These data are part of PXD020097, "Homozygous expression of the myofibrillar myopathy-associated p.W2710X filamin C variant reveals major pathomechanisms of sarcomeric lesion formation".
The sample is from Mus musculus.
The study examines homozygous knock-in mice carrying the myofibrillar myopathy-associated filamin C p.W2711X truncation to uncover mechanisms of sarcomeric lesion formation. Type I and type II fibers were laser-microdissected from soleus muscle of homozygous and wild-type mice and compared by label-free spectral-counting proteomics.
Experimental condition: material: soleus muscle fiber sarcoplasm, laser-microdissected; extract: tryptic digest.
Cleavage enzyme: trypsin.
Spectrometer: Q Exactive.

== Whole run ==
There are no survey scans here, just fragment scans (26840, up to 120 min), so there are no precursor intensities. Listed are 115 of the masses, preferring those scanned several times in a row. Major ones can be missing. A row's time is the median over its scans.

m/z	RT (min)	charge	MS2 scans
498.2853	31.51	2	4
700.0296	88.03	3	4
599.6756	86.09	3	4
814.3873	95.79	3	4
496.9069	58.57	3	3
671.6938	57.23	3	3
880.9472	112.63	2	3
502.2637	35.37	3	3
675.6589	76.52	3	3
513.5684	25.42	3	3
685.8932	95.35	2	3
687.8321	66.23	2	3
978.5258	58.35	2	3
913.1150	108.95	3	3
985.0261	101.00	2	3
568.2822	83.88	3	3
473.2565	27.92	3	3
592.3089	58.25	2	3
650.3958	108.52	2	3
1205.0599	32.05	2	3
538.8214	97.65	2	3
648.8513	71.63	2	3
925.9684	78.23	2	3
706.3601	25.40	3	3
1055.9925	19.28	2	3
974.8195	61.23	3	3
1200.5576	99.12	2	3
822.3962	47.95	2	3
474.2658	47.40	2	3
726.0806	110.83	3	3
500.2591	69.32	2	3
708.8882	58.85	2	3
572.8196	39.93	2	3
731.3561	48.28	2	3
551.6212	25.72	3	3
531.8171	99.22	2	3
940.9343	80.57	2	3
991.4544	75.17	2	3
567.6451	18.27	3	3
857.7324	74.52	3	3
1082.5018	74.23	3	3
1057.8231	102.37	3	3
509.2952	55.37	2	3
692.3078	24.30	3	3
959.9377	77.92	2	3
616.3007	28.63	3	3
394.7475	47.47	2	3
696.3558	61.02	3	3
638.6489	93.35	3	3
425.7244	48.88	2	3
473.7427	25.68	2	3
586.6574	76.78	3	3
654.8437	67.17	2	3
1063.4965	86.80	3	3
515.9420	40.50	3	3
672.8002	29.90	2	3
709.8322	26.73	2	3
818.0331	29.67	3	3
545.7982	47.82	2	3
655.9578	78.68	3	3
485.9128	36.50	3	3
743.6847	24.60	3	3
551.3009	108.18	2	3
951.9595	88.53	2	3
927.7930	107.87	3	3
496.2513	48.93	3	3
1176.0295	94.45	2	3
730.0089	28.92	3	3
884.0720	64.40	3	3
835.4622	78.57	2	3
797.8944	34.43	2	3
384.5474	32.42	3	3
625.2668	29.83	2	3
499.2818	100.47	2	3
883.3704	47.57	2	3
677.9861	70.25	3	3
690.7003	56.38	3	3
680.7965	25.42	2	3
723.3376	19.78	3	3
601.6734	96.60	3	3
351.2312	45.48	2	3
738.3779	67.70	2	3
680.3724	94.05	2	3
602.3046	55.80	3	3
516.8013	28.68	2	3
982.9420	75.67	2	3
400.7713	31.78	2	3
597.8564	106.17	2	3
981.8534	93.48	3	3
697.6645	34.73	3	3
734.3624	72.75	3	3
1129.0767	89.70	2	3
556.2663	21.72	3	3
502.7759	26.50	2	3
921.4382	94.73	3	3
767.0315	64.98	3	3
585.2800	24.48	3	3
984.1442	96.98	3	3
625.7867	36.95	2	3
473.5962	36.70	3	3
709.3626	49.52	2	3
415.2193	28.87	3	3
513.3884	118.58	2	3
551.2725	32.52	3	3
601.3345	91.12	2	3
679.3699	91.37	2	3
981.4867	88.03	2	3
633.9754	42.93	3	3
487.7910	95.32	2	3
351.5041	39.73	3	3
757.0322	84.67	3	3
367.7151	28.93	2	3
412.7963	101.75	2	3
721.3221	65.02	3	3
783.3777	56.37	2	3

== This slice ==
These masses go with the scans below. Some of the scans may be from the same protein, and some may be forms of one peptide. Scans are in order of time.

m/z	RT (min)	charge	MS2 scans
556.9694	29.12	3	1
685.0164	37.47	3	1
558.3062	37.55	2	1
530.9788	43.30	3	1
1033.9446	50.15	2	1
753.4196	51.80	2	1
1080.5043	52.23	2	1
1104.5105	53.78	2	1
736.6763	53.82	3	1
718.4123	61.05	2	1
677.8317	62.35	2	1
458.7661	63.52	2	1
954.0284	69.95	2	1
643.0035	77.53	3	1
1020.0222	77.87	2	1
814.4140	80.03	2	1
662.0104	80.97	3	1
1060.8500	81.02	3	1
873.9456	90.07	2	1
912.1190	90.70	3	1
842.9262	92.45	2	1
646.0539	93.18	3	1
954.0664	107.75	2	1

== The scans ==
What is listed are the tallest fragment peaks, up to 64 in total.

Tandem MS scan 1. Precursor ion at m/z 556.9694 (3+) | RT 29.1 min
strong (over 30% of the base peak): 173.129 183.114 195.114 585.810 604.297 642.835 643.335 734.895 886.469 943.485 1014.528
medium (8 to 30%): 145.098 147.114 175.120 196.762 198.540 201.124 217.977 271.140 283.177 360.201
Best hit: VTAINK(+27.99)AGPGKPSDASK, 0.90
From: Titin (Ttn, A2ASS6)
Annotation: y(1) at 147.114; a(2) at 173.129; b(2)-H2O at 183.114; b(2) at 201.124; NK(+27.99) internal at 271.140; PGK internal at 283.177; y(12) 2+ at 585.810; y(6) at 604.297; y(13) 2+ at 642.835; y(13) 2+ iso1 at 643.335; y(15) 2+ at 734.895; y(9) at 886.469; y(10) at 943.485; y(11) at 1014.528

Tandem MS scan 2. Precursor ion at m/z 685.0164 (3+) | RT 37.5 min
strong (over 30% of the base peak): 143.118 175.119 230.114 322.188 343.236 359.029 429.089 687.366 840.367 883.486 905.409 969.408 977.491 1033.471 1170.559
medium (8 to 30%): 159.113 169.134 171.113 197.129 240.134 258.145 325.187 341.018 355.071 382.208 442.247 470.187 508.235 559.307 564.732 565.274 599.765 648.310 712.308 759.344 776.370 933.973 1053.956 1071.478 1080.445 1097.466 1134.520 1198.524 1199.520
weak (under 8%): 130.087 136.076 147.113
Best hit: VSAVNHYGK(+27.99)GEPVQSEPVK, 0.35; other, 0.65
From: Titin (Ttn, A2ASS6), if the peptide is right
Annotation: y(1)-NH3 at 130.087; imm(Y) at 136.076; y(1) at 147.113; a(2) at 159.113; b(3)-H2O at 240.134; b(3) at 258.145; PVQ internal at 325.187; y(3) at 343.236; y(8) 2+ at 442.247; y(5) at 559.307; y(6) at 687.366; y(8) at 883.486; y(17) 2+ at 933.973; y(18) 2+ at 977.491; b(11) at 1170.559

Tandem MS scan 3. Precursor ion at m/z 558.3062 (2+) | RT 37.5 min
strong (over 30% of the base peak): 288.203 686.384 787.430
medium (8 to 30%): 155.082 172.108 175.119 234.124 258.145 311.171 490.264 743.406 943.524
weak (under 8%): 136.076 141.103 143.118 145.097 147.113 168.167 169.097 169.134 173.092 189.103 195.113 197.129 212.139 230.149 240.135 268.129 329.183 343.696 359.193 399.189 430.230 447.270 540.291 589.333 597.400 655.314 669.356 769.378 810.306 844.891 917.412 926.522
Best hit: ATK(+27.99)TPVSDLR, 0.90
From: Titin (Ttn, A2ASS6)
Annotation: a(2) at 145.097; b(2)-H2O at 155.082; PV-CO internal at 169.134; b(2) at 173.092; y(1) at 175.119; PV internal at 197.129; TK(+27.99)-CO internal at 230.149; TK(+27.99)-H2O internal at 240.135; TK(+27.99) internal at 258.145; y(2) at 288.203; b(3)-H2O at 311.171; b(3) at 329.183; y(6) 2+ at 343.696; TK(+27.99)T internal at 359.193; PVSD internal at 399.189; b(4) at 430.230; y(4) at 490.264; y(5) at 589.333; y(6)-NH3 at 669.356; y(6) at 686.384; y(7) at 787.430; y(8) at 943.524

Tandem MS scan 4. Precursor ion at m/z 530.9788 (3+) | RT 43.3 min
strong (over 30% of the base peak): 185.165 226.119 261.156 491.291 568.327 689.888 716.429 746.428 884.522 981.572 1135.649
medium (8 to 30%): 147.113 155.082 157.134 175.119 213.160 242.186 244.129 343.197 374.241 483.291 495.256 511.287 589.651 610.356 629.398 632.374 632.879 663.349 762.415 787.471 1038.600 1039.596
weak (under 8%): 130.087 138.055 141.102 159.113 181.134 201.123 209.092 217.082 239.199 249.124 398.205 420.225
Best hit: VLDKPGPPASVK(+27.99)INK, 0.60; VLDKPGPPAS(+27.99)VKINK, 0.15; other, 0.25
These differ only in where the modification sits.
From: Titin (Ttn, A2ASS6), if the peptide is right
Annotation, assuming the first: y(1)-NH3 at 130.087; y(1) at 147.113; PG internal at 155.082; a(2) at 185.165; b(2) at 213.160; y(2)-NH3 at 244.129; y(2) at 261.156; SVK(+27.99) internal at 343.197; y(3) at 374.241; DKPG internal at 398.205; PGPPA internal at 420.225; VK(+27.99)IN internal at 483.291; y(9) 2+ at 491.291; y(10)-NH3 2+ at 511.287; y(11) 2+ at 568.327; b(6) at 610.356; y(5) at 629.398; y(12) 2+ at 632.374; y(12) 2+ iso1 at 632.879; y(13) 2+ at 689.888; y(6) at 716.429; y(14) 2+ at 746.428; y(7) at 787.471; y(8) at 884.522; y(9) at 981.572; y(10) at 1038.600; y(11) at 1135.649

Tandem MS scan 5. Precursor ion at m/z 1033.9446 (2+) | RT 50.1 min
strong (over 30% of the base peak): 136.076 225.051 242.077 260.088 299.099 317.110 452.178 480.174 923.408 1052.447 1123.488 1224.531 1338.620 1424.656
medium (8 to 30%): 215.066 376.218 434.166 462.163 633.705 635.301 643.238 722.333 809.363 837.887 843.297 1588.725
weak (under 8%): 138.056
Best hit: (+57.02)-DSGYYSLTAENSSGSDTQK, 0.70; other, 0.30
From: Titin (Ttn, A2ASS6), if the peptide is right
Annotation: imm(Y) at 136.076; b(2)-H2O at 242.077; b(2) at 260.088; b(3)-H2O at 299.099; b(3) at 317.110; y(3) at 376.218; a(4) at 452.178; b(4)-H2O at 462.163; b(4) at 480.174; y(6) at 635.301; b(5) at 643.238; y(7) at 722.333; y(8) at 809.363; y(9) at 923.408; y(10) at 1052.447; y(11) at 1123.488; y(12) at 1224.531; y(14) at 1424.656

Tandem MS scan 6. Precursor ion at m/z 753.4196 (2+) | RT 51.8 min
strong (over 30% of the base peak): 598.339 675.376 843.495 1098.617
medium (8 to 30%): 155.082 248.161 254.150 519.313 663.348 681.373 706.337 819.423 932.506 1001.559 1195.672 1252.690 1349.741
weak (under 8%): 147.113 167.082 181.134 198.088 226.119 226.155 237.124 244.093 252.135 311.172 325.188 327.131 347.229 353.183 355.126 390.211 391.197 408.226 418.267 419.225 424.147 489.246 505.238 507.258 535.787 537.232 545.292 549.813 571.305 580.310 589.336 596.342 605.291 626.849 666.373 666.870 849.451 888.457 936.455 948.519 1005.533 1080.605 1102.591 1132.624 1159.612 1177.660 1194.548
Best hit: (+57.02)-VPGPPGTPQVTAVTK, 0.75; other, 0.25
From: Titin (Ttn, A2ASS6), if the peptide is right
Annotation: y(1) at 147.113; PG internal at 155.082; PQ internal at 226.119; a(2) at 226.155; y(2) at 248.161; PGP internal at 252.135; b(2) at 254.150; b(3) at 311.172; PQV internal at 325.188; y(3) at 347.229; PPGT internal at 353.183; b(4)-H2O at 390.211; b(4) at 408.226; y(4) at 418.267; PGPPGT internal at 507.258; y(5) at 519.313; y(11) 2+ at 549.813; PGTPQV internal at 580.310; y(12)-H2O 2+ at 589.336; PQVTAV internal at 596.342; y(12) 2+ at 598.339; y(13) 2+ at 626.849; b(7) at 663.348; y(14)-H2O 2+ at 666.373; y(14)-H2O 2+ iso1 at 666.870; y(14) 2+ at 675.376; y(8) at 843.495; b(9) at 888.457; y(10) at 1001.559; y(11)-H2O at 1080.605; y(11) at 1098.617; b(12) at 1159.612; y(12)-H2O at 1177.660; y(12) at 1195.672; y(13) at 1252.690; y(14) at 1349.741

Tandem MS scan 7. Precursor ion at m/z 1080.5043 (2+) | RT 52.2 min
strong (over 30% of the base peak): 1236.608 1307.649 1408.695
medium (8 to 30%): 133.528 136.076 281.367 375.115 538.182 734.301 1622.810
Best hit: DSGDYTITAENSSGSK(+27.99)SATIK, 0.35; other, 0.65
From: Titin (Ttn, A2ASS6), if the peptide is right
Annotation: imm(Y) at 136.076; b(4) at 375.115; b(5) at 538.182; b(7)-H2O at 734.301; y(12) at 1236.608; y(13) at 1307.649; y(14) at 1408.695; y(16) at 1622.810

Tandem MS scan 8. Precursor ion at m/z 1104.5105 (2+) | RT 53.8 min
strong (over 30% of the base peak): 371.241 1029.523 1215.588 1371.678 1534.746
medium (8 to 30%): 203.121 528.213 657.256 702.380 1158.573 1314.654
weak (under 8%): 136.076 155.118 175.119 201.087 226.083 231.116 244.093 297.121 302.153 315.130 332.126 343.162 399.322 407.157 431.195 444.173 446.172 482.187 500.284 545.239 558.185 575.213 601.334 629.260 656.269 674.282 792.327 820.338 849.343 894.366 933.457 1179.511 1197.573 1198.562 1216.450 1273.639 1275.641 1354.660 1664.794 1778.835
Best hit: VMAENEYGVGEPTETTEPVR, 0.99
From: Titin (Ttn, A2ASS6)
Annotation: imm(Y) at 136.076; y(1) at 175.119; AE internal at 201.087; a(2) at 203.121; EN-H2O internal at 226.083; b(2) at 231.116; EN internal at 244.093; AEN-H2O internal at 297.121; b(3) at 302.153; AEN internal at 315.130; MAE internal at 332.126; GVGE internal at 343.162; y(3) at 371.241; NEY internal at 407.157; b(4) at 431.195; AENE internal at 444.173; MAEN internal at 446.172; y(4) at 500.284; b(5)-NH3 at 528.213; b(5) at 545.239; y(5) at 601.334; b(6)-H2O at 656.269; b(6)-NH3 at 657.256; b(6) at 674.282; y(6) at 702.380; b(8) at 894.366; y(9) at 1029.523; y(10) at 1158.573; b(11) at 1179.511; y(11)-H2O at 1197.573; y(11)-NH3 at 1198.562; y(11) at 1215.588; y(12) at 1314.654; y(13)-NH3 at 1354.660; y(13) at 1371.678; y(14) at 1534.746

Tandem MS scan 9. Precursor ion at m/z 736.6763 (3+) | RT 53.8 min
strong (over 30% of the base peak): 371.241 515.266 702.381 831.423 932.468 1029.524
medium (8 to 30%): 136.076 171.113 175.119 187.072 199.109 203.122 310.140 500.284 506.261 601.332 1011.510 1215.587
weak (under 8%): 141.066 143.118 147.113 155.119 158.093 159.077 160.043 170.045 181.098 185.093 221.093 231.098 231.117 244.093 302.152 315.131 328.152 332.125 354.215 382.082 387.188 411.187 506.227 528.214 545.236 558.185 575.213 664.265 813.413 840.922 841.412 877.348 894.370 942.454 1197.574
Same neutral mass as scan 8, at another charge and at about the same time. Shared peaks include scan 8's b(8), y(1), y(3), y(4), y(5), y(6), y(9) and y(11).
Best hit: VMAENEYGVGEPTETTEPVR, 0.99
From: Titin (Ttn, A2ASS6)
Annotation: imm(Y) at 136.076; y(1)-NH3 at 158.093; GE-CO internal at 159.077; PT-CO internal at 171.113; y(1) at 175.119; PT-H2O internal at 181.098; GE internal at 187.072; PT internal at 199.109; a(2) at 203.122; YG internal at 221.093; TE internal at 231.098; b(2) at 231.117; EN internal at 244.093; b(3) at 302.152; EPT-H2O internal at 310.140; AEN internal at 315.131; EPT internal at 328.152; y(3)-NH3 at 354.215; y(3) at 371.241; y(4) at 500.284; y(9)-H2O 2+ at 506.261; y(9) 2+ at 515.266; b(5)-NH3 at 528.214; b(5) at 545.236; y(5) at 601.332; y(6) at 702.381; y(7)-H2O at 813.413; y(7) at 831.423; b(8)-NH3 at 877.348; b(8) at 894.370; y(8) at 932.468; y(9)-H2O at 1011.510; y(9) at 1029.524; y(11)-H2O at 1197.574; y(11) at 1215.587

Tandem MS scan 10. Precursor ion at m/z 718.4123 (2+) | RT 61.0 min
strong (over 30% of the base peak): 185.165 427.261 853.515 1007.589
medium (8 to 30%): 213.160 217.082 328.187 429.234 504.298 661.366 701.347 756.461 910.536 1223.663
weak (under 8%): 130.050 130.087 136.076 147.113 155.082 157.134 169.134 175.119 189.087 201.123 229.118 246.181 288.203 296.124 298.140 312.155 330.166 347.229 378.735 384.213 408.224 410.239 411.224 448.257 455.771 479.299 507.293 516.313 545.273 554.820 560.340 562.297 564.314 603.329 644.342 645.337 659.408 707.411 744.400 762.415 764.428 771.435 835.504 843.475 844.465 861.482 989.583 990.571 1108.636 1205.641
Best hit: VLDTPGPPVNVTVK, 0.99
From: Titin (Ttn, A2ASS6)
Annotation: y(1)-NH3 at 130.087; y(1) at 147.113; PG internal at 155.082; a(2) at 185.165; DT-CO internal at 189.087; VT internal at 201.123; b(2) at 213.160; DT internal at 217.082; LD internal at 229.118; y(2) at 246.181; LDT-H2O internal at 312.155; b(3) at 328.187; LDT internal at 330.166; y(3) at 347.229; y(7) 2+ at 378.735; PPVN internal at 408.224; PVNV internal at 410.239; b(4)-H2O at 411.224; y(8) 2+ at 427.261; b(4) at 429.234; PGPPV internal at 448.257; y(9) 2+ at 455.771; y(10) 2+ at 504.298; PPVNV internal at 507.293; y(11) 2+ at 554.820; y(5) at 560.340; PGPPVN internal at 562.297; y(12)-H2O 2+ at 603.329; y(6) at 659.408; y(7) at 756.461; y(8)-H2O at 835.504; y(8) at 853.515; y(9) at 910.536; y(10)-H2O at 989.583; y(10)-NH3 at 990.571; y(10) at 1007.589; y(11) at 1108.636; y(12) at 1223.663

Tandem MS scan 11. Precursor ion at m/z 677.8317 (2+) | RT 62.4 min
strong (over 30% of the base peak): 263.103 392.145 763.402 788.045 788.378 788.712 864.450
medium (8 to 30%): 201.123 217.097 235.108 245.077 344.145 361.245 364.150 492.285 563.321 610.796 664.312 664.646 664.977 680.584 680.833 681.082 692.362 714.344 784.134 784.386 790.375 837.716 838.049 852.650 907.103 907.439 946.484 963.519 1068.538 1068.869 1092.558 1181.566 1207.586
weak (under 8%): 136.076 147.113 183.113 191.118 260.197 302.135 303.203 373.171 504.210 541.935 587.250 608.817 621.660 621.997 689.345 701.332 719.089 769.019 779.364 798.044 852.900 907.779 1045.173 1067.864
Best hit: FDEVTAEAMTLK, 0.99
From: Titin (Ttn, A2ASS6)
Annotation: y(1) at 147.113; a(2) at 235.108; y(2) at 260.197; b(2) at 263.103; TAE internal at 302.135; DEV internal at 344.145; y(3) at 361.245; a(3) at 364.150; TAEA internal at 373.171; b(3) at 392.145; y(4) at 492.285; y(5) at 563.321; y(6) at 692.362; y(7) at 763.402; y(8) at 864.450; y(9)-NH3 at 946.484; y(9) at 963.519; y(10) at 1092.558; y(11) at 1207.586

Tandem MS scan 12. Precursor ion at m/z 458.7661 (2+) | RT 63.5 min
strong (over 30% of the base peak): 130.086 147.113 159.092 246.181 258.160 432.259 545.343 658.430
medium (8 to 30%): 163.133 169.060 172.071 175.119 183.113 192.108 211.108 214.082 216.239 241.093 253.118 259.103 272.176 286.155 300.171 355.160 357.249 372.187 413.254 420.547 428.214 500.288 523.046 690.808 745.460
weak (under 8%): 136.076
Best hit: (+57.02)-NSLLWVK, 0.45; (+57.02)-NSILWVK, 0.45
The sequence fits with Ile and with Leu.
From: Titin (Ttn, A2ASS6) (or a close relative)
Annotation, assuming the first: y(1)-NH3 at 130.086; y(1) at 147.113; imm(W) at 159.092; b(1) at 172.071; b(2)-H2O at 241.093; y(2) at 246.181; WV-CO internal at 258.160; b(2) at 259.103; LW-CO internal at 272.176; WV internal at 286.155; LW internal at 300.171; b(3)-NH3 at 355.160; b(3) at 372.187; LLW internal at 413.254; y(3) at 432.259; SLLW internal at 500.288; y(4) at 545.343; y(5) at 658.430; y(6) at 745.460

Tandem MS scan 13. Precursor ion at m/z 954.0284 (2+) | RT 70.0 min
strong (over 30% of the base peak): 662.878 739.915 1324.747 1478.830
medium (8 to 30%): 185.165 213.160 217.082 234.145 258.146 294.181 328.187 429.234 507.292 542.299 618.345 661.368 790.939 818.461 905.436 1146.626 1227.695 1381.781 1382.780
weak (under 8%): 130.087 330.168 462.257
Compared with scan 10, this peptide measures about 471.23 Da heavier. Recurring here: that scan's b(2), b(3) and b(4). Moved by the same mass, divided by the ion's charge: that scan's y(1) to 618.345 (y(5) here), y(3) to 818.461 (y(7) here), y(7) to 1227.695 (y(11) here), y(8) to 1324.747 (y(12) here), y(8) 2+ to 662.878 (y(12) 2+ here).
Best hit: VLDTPGPPVNVTVK(+27.99)EVSK, 0.90
From: Titin (Ttn, A2ASS6)
Annotation: y(1)-NH3 at 130.087; a(2) at 185.165; b(2) at 213.160; DT internal at 217.082; y(2) at 234.145; PPV internal at 294.181; b(3) at 328.187; LDT internal at 330.168; b(4) at 429.234; y(4) at 462.257; PPVNV internal at 507.292; y(5) at 618.345; y(12) 2+ at 662.878; y(14) 2+ at 739.915; y(7) at 818.461; y(11) at 1227.695; y(12) at 1324.747; y(13) at 1381.781; y(14) at 1478.830

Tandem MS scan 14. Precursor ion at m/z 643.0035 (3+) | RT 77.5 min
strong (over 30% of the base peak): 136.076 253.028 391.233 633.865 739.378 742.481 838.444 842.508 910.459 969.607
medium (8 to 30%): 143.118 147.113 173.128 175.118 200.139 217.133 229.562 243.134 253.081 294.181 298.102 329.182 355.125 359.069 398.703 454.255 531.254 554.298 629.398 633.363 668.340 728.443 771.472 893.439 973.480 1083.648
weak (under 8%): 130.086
Best hit: YGVGPGITSASVVANYPFK, 0.90
From: Titin (Ttn, A2ASS6)
Annotation: y(1)-NH3 at 130.086; imm(Y) at 136.076; y(1) at 147.113; y(2) at 294.181; y(3) at 391.233; b(6) at 531.254; y(4) at 554.298; y(5) at 668.340; y(6) at 739.378; y(7) at 838.444

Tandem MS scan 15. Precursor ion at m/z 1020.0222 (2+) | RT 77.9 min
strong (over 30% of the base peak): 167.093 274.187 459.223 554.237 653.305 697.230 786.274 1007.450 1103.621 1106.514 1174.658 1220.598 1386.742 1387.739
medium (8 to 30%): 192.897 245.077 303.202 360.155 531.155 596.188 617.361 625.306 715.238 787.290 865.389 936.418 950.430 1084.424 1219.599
Best hit: (+57.02)-HPFDVPDAPPPPNIVDVR, 0.20; H(+57.02)PFDVPDAPPPPNIVDVR, 0.15; other, 0.65
These differ only in where the modification sits.
From: Titin (Ttn, A2ASS6), if the peptide is right
Annotation, assuming the first: a(1) at 167.093; y(2) at 274.187; PFD internal at 360.155; PFDV internal at 459.223; b(4) at 554.237; a(5) at 625.306; b(5) at 653.305; b(7) at 865.389; b(8) at 936.418; y(10) at 1103.621; y(11) at 1174.658; y(13) at 1386.742; y(13) iso1 at 1387.739

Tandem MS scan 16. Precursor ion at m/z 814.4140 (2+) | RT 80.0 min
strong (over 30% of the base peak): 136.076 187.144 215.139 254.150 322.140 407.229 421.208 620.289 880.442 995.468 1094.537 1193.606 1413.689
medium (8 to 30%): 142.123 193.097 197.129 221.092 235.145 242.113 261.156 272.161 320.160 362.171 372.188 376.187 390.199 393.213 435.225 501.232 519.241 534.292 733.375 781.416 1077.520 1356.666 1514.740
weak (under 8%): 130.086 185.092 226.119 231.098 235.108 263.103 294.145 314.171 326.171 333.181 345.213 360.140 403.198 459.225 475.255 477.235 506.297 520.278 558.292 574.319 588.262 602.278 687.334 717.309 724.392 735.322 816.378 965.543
Best hit: ITGYVVDFLTEENK, 0.99
From: Titin (Ttn, A2ASS6)
Annotation: y(1)-NH3 at 130.086; imm(Y) at 136.076; a(2) at 187.144; GY-CO internal at 193.097; b(2)-H2O at 197.129; b(2) at 215.139; GY internal at 221.092; TE internal at 231.098; DF-CO internal at 235.108; b(3)-H2O at 254.150; y(2) at 261.156; DF internal at 263.103; b(3) at 272.161; VVD internal at 314.171; GYV internal at 320.160; TGY internal at 322.140; TEE internal at 360.140; VDF internal at 362.171; y(3)-H2O at 372.188; DFL internal at 376.187; y(3) at 390.199; a(4) at 407.229; TGYV internal at 421.208; b(4) at 435.225; VDFL internal at 475.255; YVVD internal at 477.235; y(4)-H2O at 501.232; a(5) at 506.297; y(4) at 519.241; b(5) at 534.292; y(5)-H2O at 602.278; y(5) at 620.289; y(6) at 733.375; y(7) at 880.442; y(8) at 995.468; y(9)-NH3 at 1077.520; y(9) at 1094.537; y(10) at 1193.606; y(11) at 1356.666; y(12) at 1413.689; y(13) at 1514.740

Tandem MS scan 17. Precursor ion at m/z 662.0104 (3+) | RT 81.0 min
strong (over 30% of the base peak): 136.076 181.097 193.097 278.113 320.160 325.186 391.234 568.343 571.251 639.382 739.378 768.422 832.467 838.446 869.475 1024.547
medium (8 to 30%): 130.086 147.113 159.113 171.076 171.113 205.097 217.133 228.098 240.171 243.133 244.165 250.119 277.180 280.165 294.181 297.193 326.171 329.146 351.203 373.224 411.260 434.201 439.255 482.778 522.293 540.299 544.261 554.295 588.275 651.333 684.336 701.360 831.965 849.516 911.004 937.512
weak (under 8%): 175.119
Relative to scan 14, this peptide measures about 57.02 Da heavier. Recurring here: scan 14's y(1), y(2), y(3), y(4), y(6) and y(7). Moved by the same mass: that scan's b(6) to 588.275.
Best hit: (+57.02)-YGVGPGITSASVVANYPFK, 0.65; other, 0.35
From: Titin (Ttn, A2ASS6), if the peptide is right
Annotation: y(1)-NH3 at 130.086; imm(Y) at 136.076; y(1) at 147.113; GI internal at 171.113; a(1) at 193.097; a(2) at 250.119; b(2) at 278.113; y(2) at 294.181; GPGI internal at 325.186; y(3)-H2O at 373.224; y(3) at 391.234; b(4) at 434.201; y(4) at 554.295; b(6) at 588.275; b(7) at 701.360; y(6) at 739.378; y(7) at 838.446; y(8) at 937.512; y(9) at 1024.547

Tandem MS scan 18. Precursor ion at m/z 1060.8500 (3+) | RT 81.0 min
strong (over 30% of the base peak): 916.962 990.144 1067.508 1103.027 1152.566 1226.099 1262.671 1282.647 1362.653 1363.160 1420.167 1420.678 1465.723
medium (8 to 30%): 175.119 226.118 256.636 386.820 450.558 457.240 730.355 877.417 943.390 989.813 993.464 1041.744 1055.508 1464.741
Best hit: VNKDC(+57.02)IFVAWDRPDSDGGSPITGYLIER, 0.90
From: Titin (Ttn, A2ASS6)
Annotation: y(1) at 175.119; b(4) at 457.240; b(6) at 730.355; b(7) at 877.417; y(17) 2+ at 916.962; y(26) 3+ at 989.813; y(19) 2+ at 1067.508; y(20) 2+ at 1103.027; y(21) 2+ at 1152.566; y(22) 2+ at 1226.099; y(12) at 1262.671; y(23) 2+ at 1282.647; y(24) 2+ at 1362.653; y(24) 2+ iso1 at 1363.160; y(25) 2+ at 1420.167; y(25) 2+ iso1 at 1420.678; y(14) at 1464.741

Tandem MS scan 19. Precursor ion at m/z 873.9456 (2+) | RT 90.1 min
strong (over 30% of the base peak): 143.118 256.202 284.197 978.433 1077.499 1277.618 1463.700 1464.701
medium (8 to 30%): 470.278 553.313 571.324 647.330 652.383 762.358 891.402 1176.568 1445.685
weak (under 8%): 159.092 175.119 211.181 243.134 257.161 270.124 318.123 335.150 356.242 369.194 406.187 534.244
Best hit: (+57.02)-LLWTVVSEDIQAC(+57.02)R, 0.65; other, 0.35
From: Titin (Ttn, A2ASS6), if the peptide is right
Annotation: a(1) at 143.118; imm(W) at 159.092; y(1) at 175.119; a(2) at 256.202; b(2) at 284.197; y(2)-NH3 at 318.123; y(2) at 335.150; y(3) at 406.187; b(3) at 470.278; y(4) at 534.244; b(4)-H2O at 553.313; b(4) at 571.324; y(5) at 647.330; b(5)-H2O at 652.383; y(6) at 762.358; y(7) at 891.402; y(8) at 978.433; y(9) at 1077.499; y(10) at 1176.568; y(11) at 1277.618; y(12)-H2O at 1445.685; y(12) at 1463.700; y(12) iso1 at 1464.701

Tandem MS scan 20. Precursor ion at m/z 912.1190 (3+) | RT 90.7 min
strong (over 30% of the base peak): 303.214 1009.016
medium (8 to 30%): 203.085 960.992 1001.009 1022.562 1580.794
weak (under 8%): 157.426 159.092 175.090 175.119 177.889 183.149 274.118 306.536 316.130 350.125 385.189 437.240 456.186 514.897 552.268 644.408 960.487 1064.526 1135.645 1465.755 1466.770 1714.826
Best hit: AMLSWEPPLEDGGSEITNYIIDKR, 0.90
From: Titin (Ttn, A2ASS6)
Annotation: imm(W) at 159.092; a(2) at 175.090; y(1) at 175.119; b(2) at 203.085; SW internal at 274.118; y(2) at 303.214; WE internal at 316.130; b(4)-H2O at 385.189; EPPL internal at 437.240; PPLED internal at 552.268; y(5) at 644.408; y(17) 2+ at 960.487; y(17) 2+ iso1 at 960.992; y(18) 2+ at 1009.016; y(8) at 1022.562; y(19)-H2O 2+ at 1064.526; y(9) at 1135.645; y(13) at 1465.755; y(13) iso1 at 1466.770; y(14) at 1580.794

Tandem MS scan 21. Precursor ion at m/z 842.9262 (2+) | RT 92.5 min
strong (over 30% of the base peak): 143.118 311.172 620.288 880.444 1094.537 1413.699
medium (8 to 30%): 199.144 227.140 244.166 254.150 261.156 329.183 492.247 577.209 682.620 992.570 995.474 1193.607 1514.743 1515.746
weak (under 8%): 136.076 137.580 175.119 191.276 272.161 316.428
Relative to scan 16, this peptide measures about 57.02 Da heavier. Shared peaks include scan 16's y(2), y(5), y(7), y(8), y(9), y(10), y(12) and y(13). Shifted by that mass: that scan's b(2) to 272.161, b(3) to 329.183, b(4) to 492.247.
Best hit: (+57.02)-ITGYVVDFLTEENK, 0.85; other, 0.15
From: Titin (Ttn, A2ASS6)
Annotation: imm(Y) at 136.076; a(1) at 143.118; VV internal at 199.144; a(2) at 244.166; b(2)-H2O at 254.150; y(2) at 261.156; b(2) at 272.161; b(3)-H2O at 311.172; b(3) at 329.183; b(4) at 492.247; y(5) at 620.288; y(7) at 880.444; y(8) at 995.474; y(9) at 1094.537; y(10) at 1193.607; y(12) at 1413.699; y(13) at 1514.743; y(13) iso1 at 1515.746

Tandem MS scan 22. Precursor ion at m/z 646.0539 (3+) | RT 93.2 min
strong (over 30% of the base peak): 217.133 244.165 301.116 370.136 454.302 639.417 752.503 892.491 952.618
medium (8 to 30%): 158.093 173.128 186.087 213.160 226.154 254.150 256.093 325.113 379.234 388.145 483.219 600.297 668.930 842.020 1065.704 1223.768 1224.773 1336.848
Best hit: (+57.02)-AGDSIVLSAISILGKPLPK, 0.75; other, 0.25
From: Titin (Ttn, A2ASS6), if the peptide is right
Annotation: a(2) at 158.093; b(2) at 186.087; IV internal at 213.160; y(2)-H2O at 226.154; y(2) at 244.165; b(3) at 301.116; b(4)-H2O at 370.136; b(4) at 388.145; y(4) at 454.302; b(5)-H2O at 483.219; b(6) at 600.297; y(6) at 639.417; y(13) 2+ at 668.930; y(7) at 752.503; y(9) at 952.618; y(10) at 1065.704; y(12) at 1223.768; y(12) iso1 at 1224.773; y(13) at 1336.848

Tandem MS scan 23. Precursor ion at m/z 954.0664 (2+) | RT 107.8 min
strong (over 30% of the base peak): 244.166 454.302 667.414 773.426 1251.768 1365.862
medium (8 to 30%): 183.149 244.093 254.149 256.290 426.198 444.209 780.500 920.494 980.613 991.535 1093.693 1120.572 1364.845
Best hit: AGDSIVLSAISILGK(+27.99)PLPK, 0.90
From: Titin (Ttn, A2ASS6)
Annotation: b(3) at 244.093; y(2) at 244.166; K(+27.99)P internal at 254.149; b(5)-H2O at 426.198; b(5) at 444.209; y(4) at 454.302; y(6) at 667.414; y(7) at 780.500; y(9) at 980.613; y(10) at 1093.693; y(12) at 1251.768; y(13) at 1364.845

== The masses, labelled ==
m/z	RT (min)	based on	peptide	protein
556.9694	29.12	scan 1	VTAINK(+27.99)AGPGKPSDASK	Ttn
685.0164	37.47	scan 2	VSAVNHYGK(+27.99)GEPVQSEPVK (only a guess)	Ttn, if the peptide is right
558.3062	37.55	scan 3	ATK(+27.99)TPVSDLR	Ttn
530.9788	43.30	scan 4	VLDKPGPPASVK(+27.99)INK (uncertain)	Ttn, if the peptide is right
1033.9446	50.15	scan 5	(+57.02)-DSGYYSLTAENSSGSDTQK (uncertain)	Ttn, if the peptide is right
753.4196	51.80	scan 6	(+57.02)-VPGPPGTPQVTAVTK (uncertain)	Ttn, if the peptide is right
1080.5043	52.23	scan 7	DSGDYTITAENSSGSK(+27.99)SATIK (only a guess)	Ttn, if the peptide is right
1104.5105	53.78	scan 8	VMAENEYGVGEPTETTEPVR	Ttn
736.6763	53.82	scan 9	VMAENEYGVGEPTETTEPVR	Ttn
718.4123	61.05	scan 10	VLDTPGPPVNVTVK	Ttn
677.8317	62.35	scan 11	FDEVTAEAMTLK	Ttn
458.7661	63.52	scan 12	(+57.02)-NSLLWVK (I or L uncertain)	Ttn (or a close relative)
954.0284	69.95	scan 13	VLDTPGPPVNVTVK(+27.99)EVSK	Ttn
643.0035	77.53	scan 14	YGVGPGITSASVVANYPFK	Ttn
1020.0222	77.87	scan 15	(+57.02)-HPFDVPDAPPPPNIVDVR (only a guess)	Ttn, if the peptide is right
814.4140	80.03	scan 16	ITGYVVDFLTEENK	Ttn
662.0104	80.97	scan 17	(+57.02)-YGVGPGITSASVVANYPFK (uncertain)	Ttn, if the peptide is right
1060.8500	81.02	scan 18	VNKDC(+57.02)IFVAWDRPDSDGGSPITGYLIER	Ttn
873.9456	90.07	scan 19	(+57.02)-LLWTVVSEDIQAC(+57.02)R (uncertain)	Ttn, if the peptide is right
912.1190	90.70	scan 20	AMLSWEPPLEDGGSEITNYIIDKR	Ttn
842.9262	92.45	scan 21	(+57.02)-ITGYVVDFLTEENK	Ttn
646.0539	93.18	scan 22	(+57.02)-AGDSIVLSAISILGKPLPK (uncertain)	Ttn, if the peptide is right
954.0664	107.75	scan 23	AGDSIVLSAISILGK(+27.99)PLPK	Ttn

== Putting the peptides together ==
- Scans 1, 3, 8, 9, 10, 11, 12, 13, 14, 16, 18, 20, 21 and 23: 12 peptides of Titin (Ttn, A2ASS6). These scans cover residues 20892-20919, 20923-20929, 21194-21217, 21351-21367, 21572-21589, 21704-21717, 21874-21885, 22181-22199, 22410-22419, 22730-22749 and 23028-23046 of its 35213 residues. 1 of the peptides could also come from a close relative. Scans 2, 4, 5, 6, 7, 15, 17, 19 and 22 may belong here too.